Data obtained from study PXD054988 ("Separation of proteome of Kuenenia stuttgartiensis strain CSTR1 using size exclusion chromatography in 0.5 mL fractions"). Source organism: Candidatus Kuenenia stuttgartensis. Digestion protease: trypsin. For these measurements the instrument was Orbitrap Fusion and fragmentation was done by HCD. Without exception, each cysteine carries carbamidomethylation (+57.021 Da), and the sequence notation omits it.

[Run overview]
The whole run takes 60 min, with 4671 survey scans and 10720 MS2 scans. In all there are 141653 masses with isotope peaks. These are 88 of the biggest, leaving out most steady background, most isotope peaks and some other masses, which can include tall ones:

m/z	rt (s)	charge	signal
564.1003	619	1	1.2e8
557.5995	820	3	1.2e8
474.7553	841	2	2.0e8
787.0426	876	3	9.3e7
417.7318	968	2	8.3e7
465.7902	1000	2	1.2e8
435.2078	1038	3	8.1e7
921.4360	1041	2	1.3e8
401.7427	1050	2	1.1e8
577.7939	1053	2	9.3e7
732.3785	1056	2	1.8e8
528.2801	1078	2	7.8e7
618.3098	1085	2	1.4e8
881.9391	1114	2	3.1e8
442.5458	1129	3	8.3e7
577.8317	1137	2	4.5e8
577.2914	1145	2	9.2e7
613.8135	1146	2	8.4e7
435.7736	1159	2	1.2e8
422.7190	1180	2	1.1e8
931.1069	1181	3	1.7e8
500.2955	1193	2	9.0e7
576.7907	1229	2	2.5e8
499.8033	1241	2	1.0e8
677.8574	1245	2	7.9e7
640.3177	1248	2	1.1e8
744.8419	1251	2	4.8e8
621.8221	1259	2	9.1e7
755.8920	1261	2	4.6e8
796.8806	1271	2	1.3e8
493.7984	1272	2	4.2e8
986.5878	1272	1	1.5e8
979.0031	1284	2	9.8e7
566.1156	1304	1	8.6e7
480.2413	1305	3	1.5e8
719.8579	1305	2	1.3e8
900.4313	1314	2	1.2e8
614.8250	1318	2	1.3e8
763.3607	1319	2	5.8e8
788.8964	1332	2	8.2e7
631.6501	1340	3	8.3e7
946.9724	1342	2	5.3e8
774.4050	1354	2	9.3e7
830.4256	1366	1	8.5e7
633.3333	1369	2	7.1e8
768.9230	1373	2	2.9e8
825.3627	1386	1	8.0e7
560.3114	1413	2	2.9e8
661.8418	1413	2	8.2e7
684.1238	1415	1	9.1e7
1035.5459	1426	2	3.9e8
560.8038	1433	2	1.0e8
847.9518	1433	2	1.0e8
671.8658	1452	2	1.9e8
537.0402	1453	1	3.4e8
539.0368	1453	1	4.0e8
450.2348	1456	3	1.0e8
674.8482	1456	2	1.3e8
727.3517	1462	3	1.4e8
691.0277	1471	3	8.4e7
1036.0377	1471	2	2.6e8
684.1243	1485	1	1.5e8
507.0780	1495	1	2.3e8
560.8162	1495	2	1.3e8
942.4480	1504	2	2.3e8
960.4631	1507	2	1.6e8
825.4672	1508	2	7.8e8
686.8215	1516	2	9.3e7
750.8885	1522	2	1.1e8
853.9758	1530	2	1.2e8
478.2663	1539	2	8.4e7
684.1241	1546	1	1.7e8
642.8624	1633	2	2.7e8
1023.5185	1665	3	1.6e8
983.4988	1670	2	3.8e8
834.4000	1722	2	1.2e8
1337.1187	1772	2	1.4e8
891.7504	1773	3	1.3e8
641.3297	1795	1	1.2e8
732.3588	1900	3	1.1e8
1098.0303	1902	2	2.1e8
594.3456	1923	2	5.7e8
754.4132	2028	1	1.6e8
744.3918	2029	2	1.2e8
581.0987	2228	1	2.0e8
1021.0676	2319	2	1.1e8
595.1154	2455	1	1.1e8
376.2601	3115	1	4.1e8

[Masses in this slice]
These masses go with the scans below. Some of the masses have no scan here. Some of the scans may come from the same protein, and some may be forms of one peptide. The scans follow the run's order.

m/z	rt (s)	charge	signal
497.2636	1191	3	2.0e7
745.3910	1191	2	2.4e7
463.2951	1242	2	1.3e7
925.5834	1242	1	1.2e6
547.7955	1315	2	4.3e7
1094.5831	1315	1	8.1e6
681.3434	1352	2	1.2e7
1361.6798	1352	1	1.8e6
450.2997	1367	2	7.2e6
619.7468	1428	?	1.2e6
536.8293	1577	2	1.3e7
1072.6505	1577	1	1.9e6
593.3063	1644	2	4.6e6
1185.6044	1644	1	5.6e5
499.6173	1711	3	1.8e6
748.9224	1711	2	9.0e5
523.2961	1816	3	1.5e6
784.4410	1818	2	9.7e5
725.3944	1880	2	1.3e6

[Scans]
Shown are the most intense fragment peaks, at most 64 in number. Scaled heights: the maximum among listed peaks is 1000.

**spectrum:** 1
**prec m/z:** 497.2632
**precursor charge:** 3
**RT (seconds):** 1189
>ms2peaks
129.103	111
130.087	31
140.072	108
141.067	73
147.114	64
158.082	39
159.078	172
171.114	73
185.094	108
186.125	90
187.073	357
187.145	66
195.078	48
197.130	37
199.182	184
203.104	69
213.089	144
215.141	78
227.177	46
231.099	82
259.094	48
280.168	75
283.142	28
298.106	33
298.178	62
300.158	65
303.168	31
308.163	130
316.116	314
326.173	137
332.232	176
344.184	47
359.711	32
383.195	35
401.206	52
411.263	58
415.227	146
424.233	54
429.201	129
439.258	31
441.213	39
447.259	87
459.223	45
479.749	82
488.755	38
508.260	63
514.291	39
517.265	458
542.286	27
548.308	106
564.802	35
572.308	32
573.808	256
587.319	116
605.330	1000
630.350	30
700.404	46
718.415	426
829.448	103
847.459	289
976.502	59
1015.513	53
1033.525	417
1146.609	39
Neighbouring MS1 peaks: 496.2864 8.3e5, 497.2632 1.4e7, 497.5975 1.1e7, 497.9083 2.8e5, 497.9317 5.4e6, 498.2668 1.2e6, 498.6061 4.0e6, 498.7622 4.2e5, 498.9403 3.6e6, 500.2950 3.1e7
Annotated peaks:
y1	147.114
y3	332.232
y4	447.259
y5	548.308
y6	605.330
y6++	303.168
y7	718.415
y7++	359.711
y8	847.459
y8++	424.233
y9	976.502
y9++	488.755
y10	1033.525
y10++	517.265
y11	1146.609
y11++	573.808
y12++	630.350
b2	231.099
b3	344.184
b5	514.291
y1-H2O	129.103
y1-NH3	130.087
y6-H2O	587.319
y7-H2O	700.404
y8-H2O	829.448
y8-H2O++	415.227
y9-H2O++	479.749
y10-H2O	1015.513
y10-H2O++	508.260
y11-H2O++	564.802
b2-H2O	213.089
b3-H2O	326.173
b4-H2O	439.258
a2	203.104
GT-H2O internal	141.067
GT internal	159.078
IG internal	171.114
GK internal	186.125
GE internal	187.073
TI-CO internal	187.145
TI-H2O internal	197.130
II-CO internal	199.182
TI internal	215.141
II internal	227.177
EE internal	259.094
GEE-H2O internal	298.106
IGE internal	300.158
GEE internal	316.116
EIGT internal	401.206
IGEE internal	429.201
Putative peptide: ETIIGEEIGTDGKK (firm, 99%)

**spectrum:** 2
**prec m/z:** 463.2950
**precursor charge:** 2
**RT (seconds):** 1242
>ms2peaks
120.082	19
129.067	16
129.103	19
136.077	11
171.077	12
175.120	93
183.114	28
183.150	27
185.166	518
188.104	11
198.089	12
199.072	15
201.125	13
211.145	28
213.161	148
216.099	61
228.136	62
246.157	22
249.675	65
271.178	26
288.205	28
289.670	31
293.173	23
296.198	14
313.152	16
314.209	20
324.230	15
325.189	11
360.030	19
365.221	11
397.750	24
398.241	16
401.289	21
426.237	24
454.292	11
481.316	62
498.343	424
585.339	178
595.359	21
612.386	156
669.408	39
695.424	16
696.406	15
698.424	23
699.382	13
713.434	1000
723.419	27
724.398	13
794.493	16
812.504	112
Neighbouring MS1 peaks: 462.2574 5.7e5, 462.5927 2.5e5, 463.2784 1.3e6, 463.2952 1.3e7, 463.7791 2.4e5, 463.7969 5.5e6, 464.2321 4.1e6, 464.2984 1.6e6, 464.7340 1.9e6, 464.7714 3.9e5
Annotated peaks:
y1	175.120
y2	288.205
y3	401.289
y4	498.343
y4++	249.675
y5	612.386
y6	713.434
y7	812.504
b2	213.161
b3	314.209
y2-NH3	271.178
y4-NH3	481.316
y5-NH3	595.359
y6-H2O	695.424
y6-NH3	696.406
y7-H2O	794.493
y7-H2O++	397.750
y7-NH3++	398.241
b3-H2O	296.198
a2	185.166
precursor-H2O++	454.292
VT-H2O internal	183.114
PI-CO internal	183.150
TN-CO internal	188.104
TN-H2O internal	198.089
VT internal	201.125
PI internal	211.145
TN internal	216.099
TNP internal	313.152
PII internal	324.230
NPI internal	325.189
TNPI internal	426.237
Putative peptide: LVTNPIIR (firm, 99%)

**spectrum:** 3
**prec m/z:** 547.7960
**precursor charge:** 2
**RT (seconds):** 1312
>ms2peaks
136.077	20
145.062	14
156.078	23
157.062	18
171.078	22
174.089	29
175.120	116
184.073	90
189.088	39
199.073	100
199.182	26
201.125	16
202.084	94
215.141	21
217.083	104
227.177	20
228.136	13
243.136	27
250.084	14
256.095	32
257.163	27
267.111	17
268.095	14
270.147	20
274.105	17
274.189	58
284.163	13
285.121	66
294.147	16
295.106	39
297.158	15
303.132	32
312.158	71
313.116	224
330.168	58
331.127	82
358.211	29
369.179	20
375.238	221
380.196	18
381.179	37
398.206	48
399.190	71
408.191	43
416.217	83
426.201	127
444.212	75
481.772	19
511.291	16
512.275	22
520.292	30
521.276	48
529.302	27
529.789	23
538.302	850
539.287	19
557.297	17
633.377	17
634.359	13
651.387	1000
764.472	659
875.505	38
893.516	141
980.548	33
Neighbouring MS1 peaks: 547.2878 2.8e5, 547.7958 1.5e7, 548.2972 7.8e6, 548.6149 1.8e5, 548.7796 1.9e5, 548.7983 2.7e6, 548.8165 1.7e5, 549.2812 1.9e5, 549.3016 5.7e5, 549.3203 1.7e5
Annotated peaks:
y1	175.120
y2	274.189
y3	375.238
y4	538.302
y5	651.387
y6	764.472
y7	893.516
y8	980.548
b3	202.084
b4	331.127
b5	444.212
b6	557.297
y2-NH3	257.163
y3-NH3	358.211
y4-H2O	520.292
y4-NH3	521.276
y5-H2O	633.377
y5-NH3	634.359
y7-H2O	875.505
y8-H2O++	481.772
b3-H2O	184.073
b4-H2O	313.116
b5-H2O	426.201
a3	174.089
a4	303.132
a5	416.217
a6	529.302
precursor-NH3++	539.287
GS internal	145.062
SE-CO internal	189.088
SE-H2O internal	199.073
LL-CO internal	199.182
TV internal	201.125
EL-CO internal	215.141
SE internal	217.083
LL internal	227.177
EL internal	243.136
GSE-H2O internal	256.095
GSE internal	274.105
SEL-H2O internal	312.158
SEL internal	330.168
immonium Y	136.077
Putative peptide: GGSELLYTVR (firm, 99%)

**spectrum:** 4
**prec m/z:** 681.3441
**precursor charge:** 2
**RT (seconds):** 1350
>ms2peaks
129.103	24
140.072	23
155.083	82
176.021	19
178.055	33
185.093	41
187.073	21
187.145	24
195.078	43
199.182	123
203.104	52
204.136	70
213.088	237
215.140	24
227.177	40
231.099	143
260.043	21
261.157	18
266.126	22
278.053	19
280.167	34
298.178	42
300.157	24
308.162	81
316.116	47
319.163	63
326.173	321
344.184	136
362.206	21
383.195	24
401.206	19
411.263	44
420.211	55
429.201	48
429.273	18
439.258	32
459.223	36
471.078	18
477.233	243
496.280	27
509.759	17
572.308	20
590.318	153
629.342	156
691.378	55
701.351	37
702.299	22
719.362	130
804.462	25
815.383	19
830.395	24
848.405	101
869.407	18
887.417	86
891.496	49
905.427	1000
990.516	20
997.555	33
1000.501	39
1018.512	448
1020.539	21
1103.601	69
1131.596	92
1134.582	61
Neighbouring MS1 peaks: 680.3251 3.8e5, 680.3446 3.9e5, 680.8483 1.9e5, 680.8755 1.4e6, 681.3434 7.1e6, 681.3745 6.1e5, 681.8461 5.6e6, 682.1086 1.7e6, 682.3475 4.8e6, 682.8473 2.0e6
Against scan 1, this peptide measures about 128.09 Da lighter. Shared peaks include scan 1's b2 and b3. Shifted by that mass: that scan's y3 to 204.136 (y2 here), y4 to 319.163 (y3 here), y5 to 420.211 (y4 here), y6 to 477.233 (y5 here), y7 to 590.318 (y6 here).
Annotated peaks:
y2	204.136
y3	319.163
y4	420.211
y5	477.233
y6	590.318
y7	719.362
y8	848.405
y9	905.427
y10	1018.512
y10++	509.759
y11	1131.596
b2	231.099
b3	344.184
y1-H2O	129.103
y5-H2O	459.223
y6-H2O	572.308
y7-H2O	701.351
y8-H2O	830.395
y9-H2O	887.417
y10-H2O	1000.501
b2-H2O	213.088
b3-H2O	326.173
b4-H2O	439.258
b5-H2O	496.280
a2	203.104
GE internal	187.073
TI-CO internal	187.145
II-CO internal	199.182
TI internal	215.140
II internal	227.177
IGE internal	300.157
GEE internal	316.116
EIGT internal	401.206
IGEE internal	429.201
Putative peptide: ETIIGEEIGTDGK (firm, 99%)

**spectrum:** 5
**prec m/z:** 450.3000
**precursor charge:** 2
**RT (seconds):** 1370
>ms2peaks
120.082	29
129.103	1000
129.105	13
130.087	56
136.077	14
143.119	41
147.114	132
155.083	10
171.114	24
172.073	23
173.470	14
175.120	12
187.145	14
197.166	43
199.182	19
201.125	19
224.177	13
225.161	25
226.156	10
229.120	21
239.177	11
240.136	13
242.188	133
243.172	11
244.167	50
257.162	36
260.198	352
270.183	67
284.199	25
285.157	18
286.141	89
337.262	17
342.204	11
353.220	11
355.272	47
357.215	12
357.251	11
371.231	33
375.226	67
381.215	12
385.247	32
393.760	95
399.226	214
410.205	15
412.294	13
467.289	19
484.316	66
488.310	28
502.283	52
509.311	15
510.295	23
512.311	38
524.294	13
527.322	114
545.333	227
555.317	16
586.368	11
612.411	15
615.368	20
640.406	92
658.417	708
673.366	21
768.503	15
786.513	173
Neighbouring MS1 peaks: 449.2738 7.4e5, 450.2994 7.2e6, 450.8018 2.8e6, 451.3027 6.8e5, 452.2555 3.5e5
Annotated peaks:
y1	147.114
y2	260.198
y3	375.226
y4	488.310
y5	545.333
y6	658.417
y7	786.513
y7++	393.760
b2	242.188
b3	355.272
b4	412.294
b6	640.406
y1-H2O	129.103
y1-NH3	130.087
y2-NH3	243.172
y3-H2O	357.215
y5-H2O	527.322
y7-H2O	768.503
y7-NH3++	385.247
b2-H2O	224.177
b2-NH3	225.161
b3-H2O	337.262
a6	612.411
LG-CO internal	143.119
LG internal	171.114
LD-CO internal	201.125
LD internal	229.120
LGL internal	284.199
GLD internal	286.141
LDL internal	342.204
LGLD internal	399.226
Putative peptide: IKLGLDLK (firm, 99%)

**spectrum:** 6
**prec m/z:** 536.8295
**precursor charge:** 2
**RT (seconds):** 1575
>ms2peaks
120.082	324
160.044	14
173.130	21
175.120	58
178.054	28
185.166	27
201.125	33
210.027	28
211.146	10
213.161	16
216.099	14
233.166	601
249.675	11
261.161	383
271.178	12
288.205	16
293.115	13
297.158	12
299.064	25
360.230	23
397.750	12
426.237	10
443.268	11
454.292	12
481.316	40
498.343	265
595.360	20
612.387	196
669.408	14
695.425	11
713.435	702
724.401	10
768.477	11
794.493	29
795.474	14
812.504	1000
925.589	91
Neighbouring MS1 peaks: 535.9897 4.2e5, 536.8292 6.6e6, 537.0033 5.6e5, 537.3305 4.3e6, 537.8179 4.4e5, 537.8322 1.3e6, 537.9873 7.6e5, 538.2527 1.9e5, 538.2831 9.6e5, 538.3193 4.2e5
Compared with scan 2, the neutral mass is about 147.07 Da heavier. The peaks in common include that scan's y1, y2, y4, y4++, y5, y6 and y7. Moved by the same mass: scan 2's b2 to 360.230 (b3 here).
Annotated peaks:
y1	175.120
y2	288.205
y4	498.343
y4++	249.675
y5	612.387
y6	713.435
y7	812.504
y8	925.589
b2	261.161
b3	360.230
y2-NH3	271.178
y4-NH3	481.316
y5-NH3	595.360
y6-H2O	695.425
y7-H2O	794.493
y7-NH3	795.474
y7-H2O++	397.750
y8-H2O++	454.292
b4-H2O	443.268
a2	233.166
VT-CO internal	173.130
LV-CO internal	185.166
VT internal	201.125
PI internal	211.146
LV internal	213.161
TN internal	216.099
TNPI internal	426.237
immonium F	120.082
Putative peptide: FLVTNPIIR (firm, 99%)

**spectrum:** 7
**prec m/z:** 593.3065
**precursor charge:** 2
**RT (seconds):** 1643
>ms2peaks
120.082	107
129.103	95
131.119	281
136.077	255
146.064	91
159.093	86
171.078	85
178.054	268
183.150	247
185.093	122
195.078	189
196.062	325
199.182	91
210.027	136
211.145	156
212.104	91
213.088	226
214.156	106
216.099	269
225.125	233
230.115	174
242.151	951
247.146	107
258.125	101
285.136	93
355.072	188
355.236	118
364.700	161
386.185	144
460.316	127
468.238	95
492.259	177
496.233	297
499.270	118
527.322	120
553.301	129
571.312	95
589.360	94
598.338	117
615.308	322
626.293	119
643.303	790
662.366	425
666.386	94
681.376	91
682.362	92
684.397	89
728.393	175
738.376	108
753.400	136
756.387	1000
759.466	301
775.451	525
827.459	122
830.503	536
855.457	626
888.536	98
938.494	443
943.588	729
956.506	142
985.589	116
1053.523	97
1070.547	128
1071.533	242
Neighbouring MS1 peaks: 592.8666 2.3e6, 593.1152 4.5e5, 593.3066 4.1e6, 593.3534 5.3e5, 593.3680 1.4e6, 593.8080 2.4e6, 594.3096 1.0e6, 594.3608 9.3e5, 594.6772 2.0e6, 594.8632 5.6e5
Annotated peaks:
y2	230.115
b2	258.125
b4	496.233
b5	643.303
b6	756.387
b7	855.457
b8	956.506
b9	1070.547
y2-H2O	212.104
y2-NH3	213.088
b6-H2O	738.376
b8-H2O	938.494
b9-NH3	1053.523
a4	468.238
a5	615.308
a6	728.393
a7	827.459
THF internal	386.185
THFL internal	499.270
immonium F	120.082
immonium W	159.093
Putative peptide: AWTHFLVTNP (firm, 99%)

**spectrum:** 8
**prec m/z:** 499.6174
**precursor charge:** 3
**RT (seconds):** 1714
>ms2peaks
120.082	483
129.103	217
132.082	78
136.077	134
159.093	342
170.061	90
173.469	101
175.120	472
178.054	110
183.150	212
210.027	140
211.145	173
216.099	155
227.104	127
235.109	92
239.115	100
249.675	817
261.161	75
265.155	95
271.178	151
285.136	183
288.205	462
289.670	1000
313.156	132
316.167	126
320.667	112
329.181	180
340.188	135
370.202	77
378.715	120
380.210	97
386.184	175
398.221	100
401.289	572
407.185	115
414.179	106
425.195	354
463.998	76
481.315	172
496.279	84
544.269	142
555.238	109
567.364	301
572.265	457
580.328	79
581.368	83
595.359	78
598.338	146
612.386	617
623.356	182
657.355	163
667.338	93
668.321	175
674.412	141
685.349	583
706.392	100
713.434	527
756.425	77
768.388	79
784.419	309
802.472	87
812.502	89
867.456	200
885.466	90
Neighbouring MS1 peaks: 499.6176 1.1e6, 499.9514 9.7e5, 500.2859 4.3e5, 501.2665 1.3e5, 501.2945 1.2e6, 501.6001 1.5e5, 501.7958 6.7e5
Against scan 6, the neutral mass is about 424.19 Da heavier. Shared peaks include scan 6's y1, y2, y4++, y5, y6 and y7. Shifted by that mass: scan 6's b2 to 685.349 (b5 here), b3 to 784.419 (b6 here).
Annotated peaks:
y1	175.120
y2	288.205
y3	401.289
y4++	249.675
y5	612.386
y6	713.434
y7	812.502
b3	425.195
b4	572.265
b5	685.349
b6	784.419
b7	885.466
y2-NH3	271.178
y4-NH3	481.315
y5-NH3	595.359
b3-H2O	407.185
b5-H2O	667.338
b7-H2O	867.456
a4	544.269
a5	657.355
a6	756.425
PI-CO internal	183.150
PI internal	211.145
TN internal	216.099
TH internal	239.115
FL internal	261.161
HF internal	285.136
THF internal	386.184
HFL internal	398.221
immonium F	120.082
immonium W	159.093
Putative peptide: WTHFLVTNPIIR (firm, 99%)

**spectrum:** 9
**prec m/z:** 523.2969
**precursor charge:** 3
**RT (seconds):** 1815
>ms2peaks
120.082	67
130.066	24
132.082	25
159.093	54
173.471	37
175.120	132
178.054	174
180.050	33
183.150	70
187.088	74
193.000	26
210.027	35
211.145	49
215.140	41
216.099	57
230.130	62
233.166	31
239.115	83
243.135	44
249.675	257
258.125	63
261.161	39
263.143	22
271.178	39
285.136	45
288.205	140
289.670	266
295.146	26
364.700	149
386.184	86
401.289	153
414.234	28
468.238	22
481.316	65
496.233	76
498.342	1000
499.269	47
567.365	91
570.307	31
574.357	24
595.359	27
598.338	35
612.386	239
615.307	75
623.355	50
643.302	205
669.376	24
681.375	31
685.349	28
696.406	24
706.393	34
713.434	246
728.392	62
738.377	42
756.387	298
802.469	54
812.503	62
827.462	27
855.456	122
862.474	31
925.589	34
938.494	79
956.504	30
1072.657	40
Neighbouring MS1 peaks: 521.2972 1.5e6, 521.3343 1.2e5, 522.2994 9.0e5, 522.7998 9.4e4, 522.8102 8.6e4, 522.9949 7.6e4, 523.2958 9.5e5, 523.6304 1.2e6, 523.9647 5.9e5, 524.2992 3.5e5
Against scan 8, the neutral mass is about 71.04 Da heavier. Recurring here: scan 8's y1, y2, y3, y4++, y5, y6 and y7. Moved by the same mass: scan 8's b3 to 496.233 (b4 here), b4 to 643.302 (b5 here), b5 to 756.387 (b6 here), b6 to 855.456 (b7 here), b7 to 956.504 (b8 here).
Annotated peaks:
y1	175.120
y2	288.205
y3	401.289
y4	498.342
y4++	249.675
y5	612.386
y6	713.434
y7	812.503
y8	925.589
y9	1072.657
b2	258.125
b4	496.233
b5	643.302
b6	756.387
b7	855.456
b8	956.504
y2-NH3	271.178
y4-NH3	481.316
y5-NH3	595.359
y6-NH3	696.406
b6-H2O	738.377
b8-H2O	938.494
a2	230.130
a4	468.238
a5	615.307
a6	728.392
a7	827.462
PI-CO internal	183.150
PI internal	211.145
TN internal	216.099
FL-CO internal	233.166
TH internal	239.115
FL internal	261.161
HF internal	285.136
THF internal	386.184
THFL internal	499.269
immonium F	120.082
immonium W	159.093
Putative peptide: AWTHFLVTNPIIR (firm, 99%)

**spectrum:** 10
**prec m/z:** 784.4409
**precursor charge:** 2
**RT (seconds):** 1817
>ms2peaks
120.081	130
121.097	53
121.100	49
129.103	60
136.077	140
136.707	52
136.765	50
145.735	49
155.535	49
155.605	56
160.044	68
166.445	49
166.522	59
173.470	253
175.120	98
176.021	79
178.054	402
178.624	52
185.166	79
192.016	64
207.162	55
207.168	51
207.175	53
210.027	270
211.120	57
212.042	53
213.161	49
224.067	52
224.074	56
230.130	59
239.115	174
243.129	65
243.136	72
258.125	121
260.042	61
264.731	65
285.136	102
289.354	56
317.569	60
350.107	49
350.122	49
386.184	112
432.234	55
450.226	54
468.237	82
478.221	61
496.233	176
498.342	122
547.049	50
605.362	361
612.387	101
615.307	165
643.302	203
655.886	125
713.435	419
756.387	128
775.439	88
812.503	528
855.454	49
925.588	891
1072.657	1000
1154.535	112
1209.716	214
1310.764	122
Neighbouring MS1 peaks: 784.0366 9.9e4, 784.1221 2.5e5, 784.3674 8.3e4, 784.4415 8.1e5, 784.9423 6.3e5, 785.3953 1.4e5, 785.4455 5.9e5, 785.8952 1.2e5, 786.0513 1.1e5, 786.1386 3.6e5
Same neutral mass as scan 9, in a different charge state and at about the same time. Shared peaks include that scan's b7, y1, y4, y5, y6, y7, y8 and y9.
Annotated peaks:
y1	175.120
y4	498.342
y5	612.387
y6	713.435
y7	812.503
y8	925.588
y9	1072.657
y10	1209.716
y10++	605.362
y11	1310.764
y11++	655.886
b2	258.125
b4	496.233
b5	643.302
b6	756.387
b7	855.454
b4-H2O	478.221
a2	230.130
a4	468.237
a5	615.307
precursor-H2O++	775.439
LV-CO internal	185.166
TH-CO internal	211.120
LV internal	213.161
TH internal	239.115
HF internal	285.136
THF internal	386.184
immonium F	120.081
Putative peptide: AWTHFLVTNPIIR (firm, 99%)

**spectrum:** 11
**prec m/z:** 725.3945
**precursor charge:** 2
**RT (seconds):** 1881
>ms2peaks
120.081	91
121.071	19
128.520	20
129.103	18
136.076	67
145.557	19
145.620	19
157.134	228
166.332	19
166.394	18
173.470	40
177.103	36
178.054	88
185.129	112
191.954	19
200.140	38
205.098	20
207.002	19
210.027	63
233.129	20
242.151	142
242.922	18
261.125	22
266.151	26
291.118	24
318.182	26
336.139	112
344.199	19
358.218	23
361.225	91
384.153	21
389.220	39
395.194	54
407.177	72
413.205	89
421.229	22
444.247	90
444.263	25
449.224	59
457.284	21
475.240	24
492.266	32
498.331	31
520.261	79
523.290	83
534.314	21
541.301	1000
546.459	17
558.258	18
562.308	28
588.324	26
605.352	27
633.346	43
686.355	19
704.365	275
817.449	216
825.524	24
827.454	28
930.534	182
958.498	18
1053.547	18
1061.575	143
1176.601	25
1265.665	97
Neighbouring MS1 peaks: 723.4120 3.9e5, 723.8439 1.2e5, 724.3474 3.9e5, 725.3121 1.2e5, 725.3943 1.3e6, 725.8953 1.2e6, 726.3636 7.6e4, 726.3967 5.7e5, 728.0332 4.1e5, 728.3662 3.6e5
Annotated peaks:
y4	444.247
y5	541.301
y6	704.365
y7	817.449
y8	930.534
y9	1061.575
y11	1265.665
b2	185.129
b3	242.151
b4	389.220
b5	520.261
b6	633.346
y1-H2O	129.103
y5-H2O	523.290
y6-H2O	686.355
a2	157.134
a4	361.225
a5	492.266
a6	605.352
GF-CO internal	177.103
GF internal	205.098
YP-CO internal	233.129
YP internal	261.125
PPA internal	266.151
IGF internal	318.182
GFM internal	336.139
MIL internal	358.218
PPAE internal	395.194
IGFM internal	449.224
immonium F	120.081
immonium Y	136.076
Putative peptide: AIGFMILYPPAEK (firm, 99%)

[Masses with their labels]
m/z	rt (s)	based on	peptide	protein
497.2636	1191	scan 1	ETIIGEEIGTDGKK	secF
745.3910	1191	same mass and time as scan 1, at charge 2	ETIIGEEIGTDGKK	secF
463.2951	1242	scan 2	LVTNPIIR	secF
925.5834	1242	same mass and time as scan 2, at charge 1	LVTNPIIR	secF
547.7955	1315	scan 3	GGSELLYTVR	secF
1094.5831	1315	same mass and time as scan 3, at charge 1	GGSELLYTVR	secF
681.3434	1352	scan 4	ETIIGEEIGTDGK	secF
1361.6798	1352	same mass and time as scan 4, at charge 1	ETIIGEEIGTDGK	secF
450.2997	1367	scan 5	IKLGLDLK	secF
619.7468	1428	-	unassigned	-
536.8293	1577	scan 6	FLVTNPIIR	secF
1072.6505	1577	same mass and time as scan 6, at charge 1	FLVTNPIIR	secF
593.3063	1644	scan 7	AWTHFLVTNP	secF
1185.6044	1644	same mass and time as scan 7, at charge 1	AWTHFLVTNP	secF
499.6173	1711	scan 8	WTHFLVTNPIIR	secF
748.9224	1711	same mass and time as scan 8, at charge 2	WTHFLVTNPIIR	secF
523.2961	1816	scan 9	AWTHFLVTNPIIR	secF
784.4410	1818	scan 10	AWTHFLVTNPIIR	secF
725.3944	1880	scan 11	AIGFMILYPPAEK	secF

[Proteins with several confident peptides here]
- Scans 1, 2, 3, 4, 5, 6, 7, 8, 9, 10 and 11: 10 peptides of Multifunctional fusion protein (secF, A0A6G7GKN5, Kuenenia stuttgartiensis). These scans cover residues 17-29, 52-78 and 92-109 of its 1158 residues.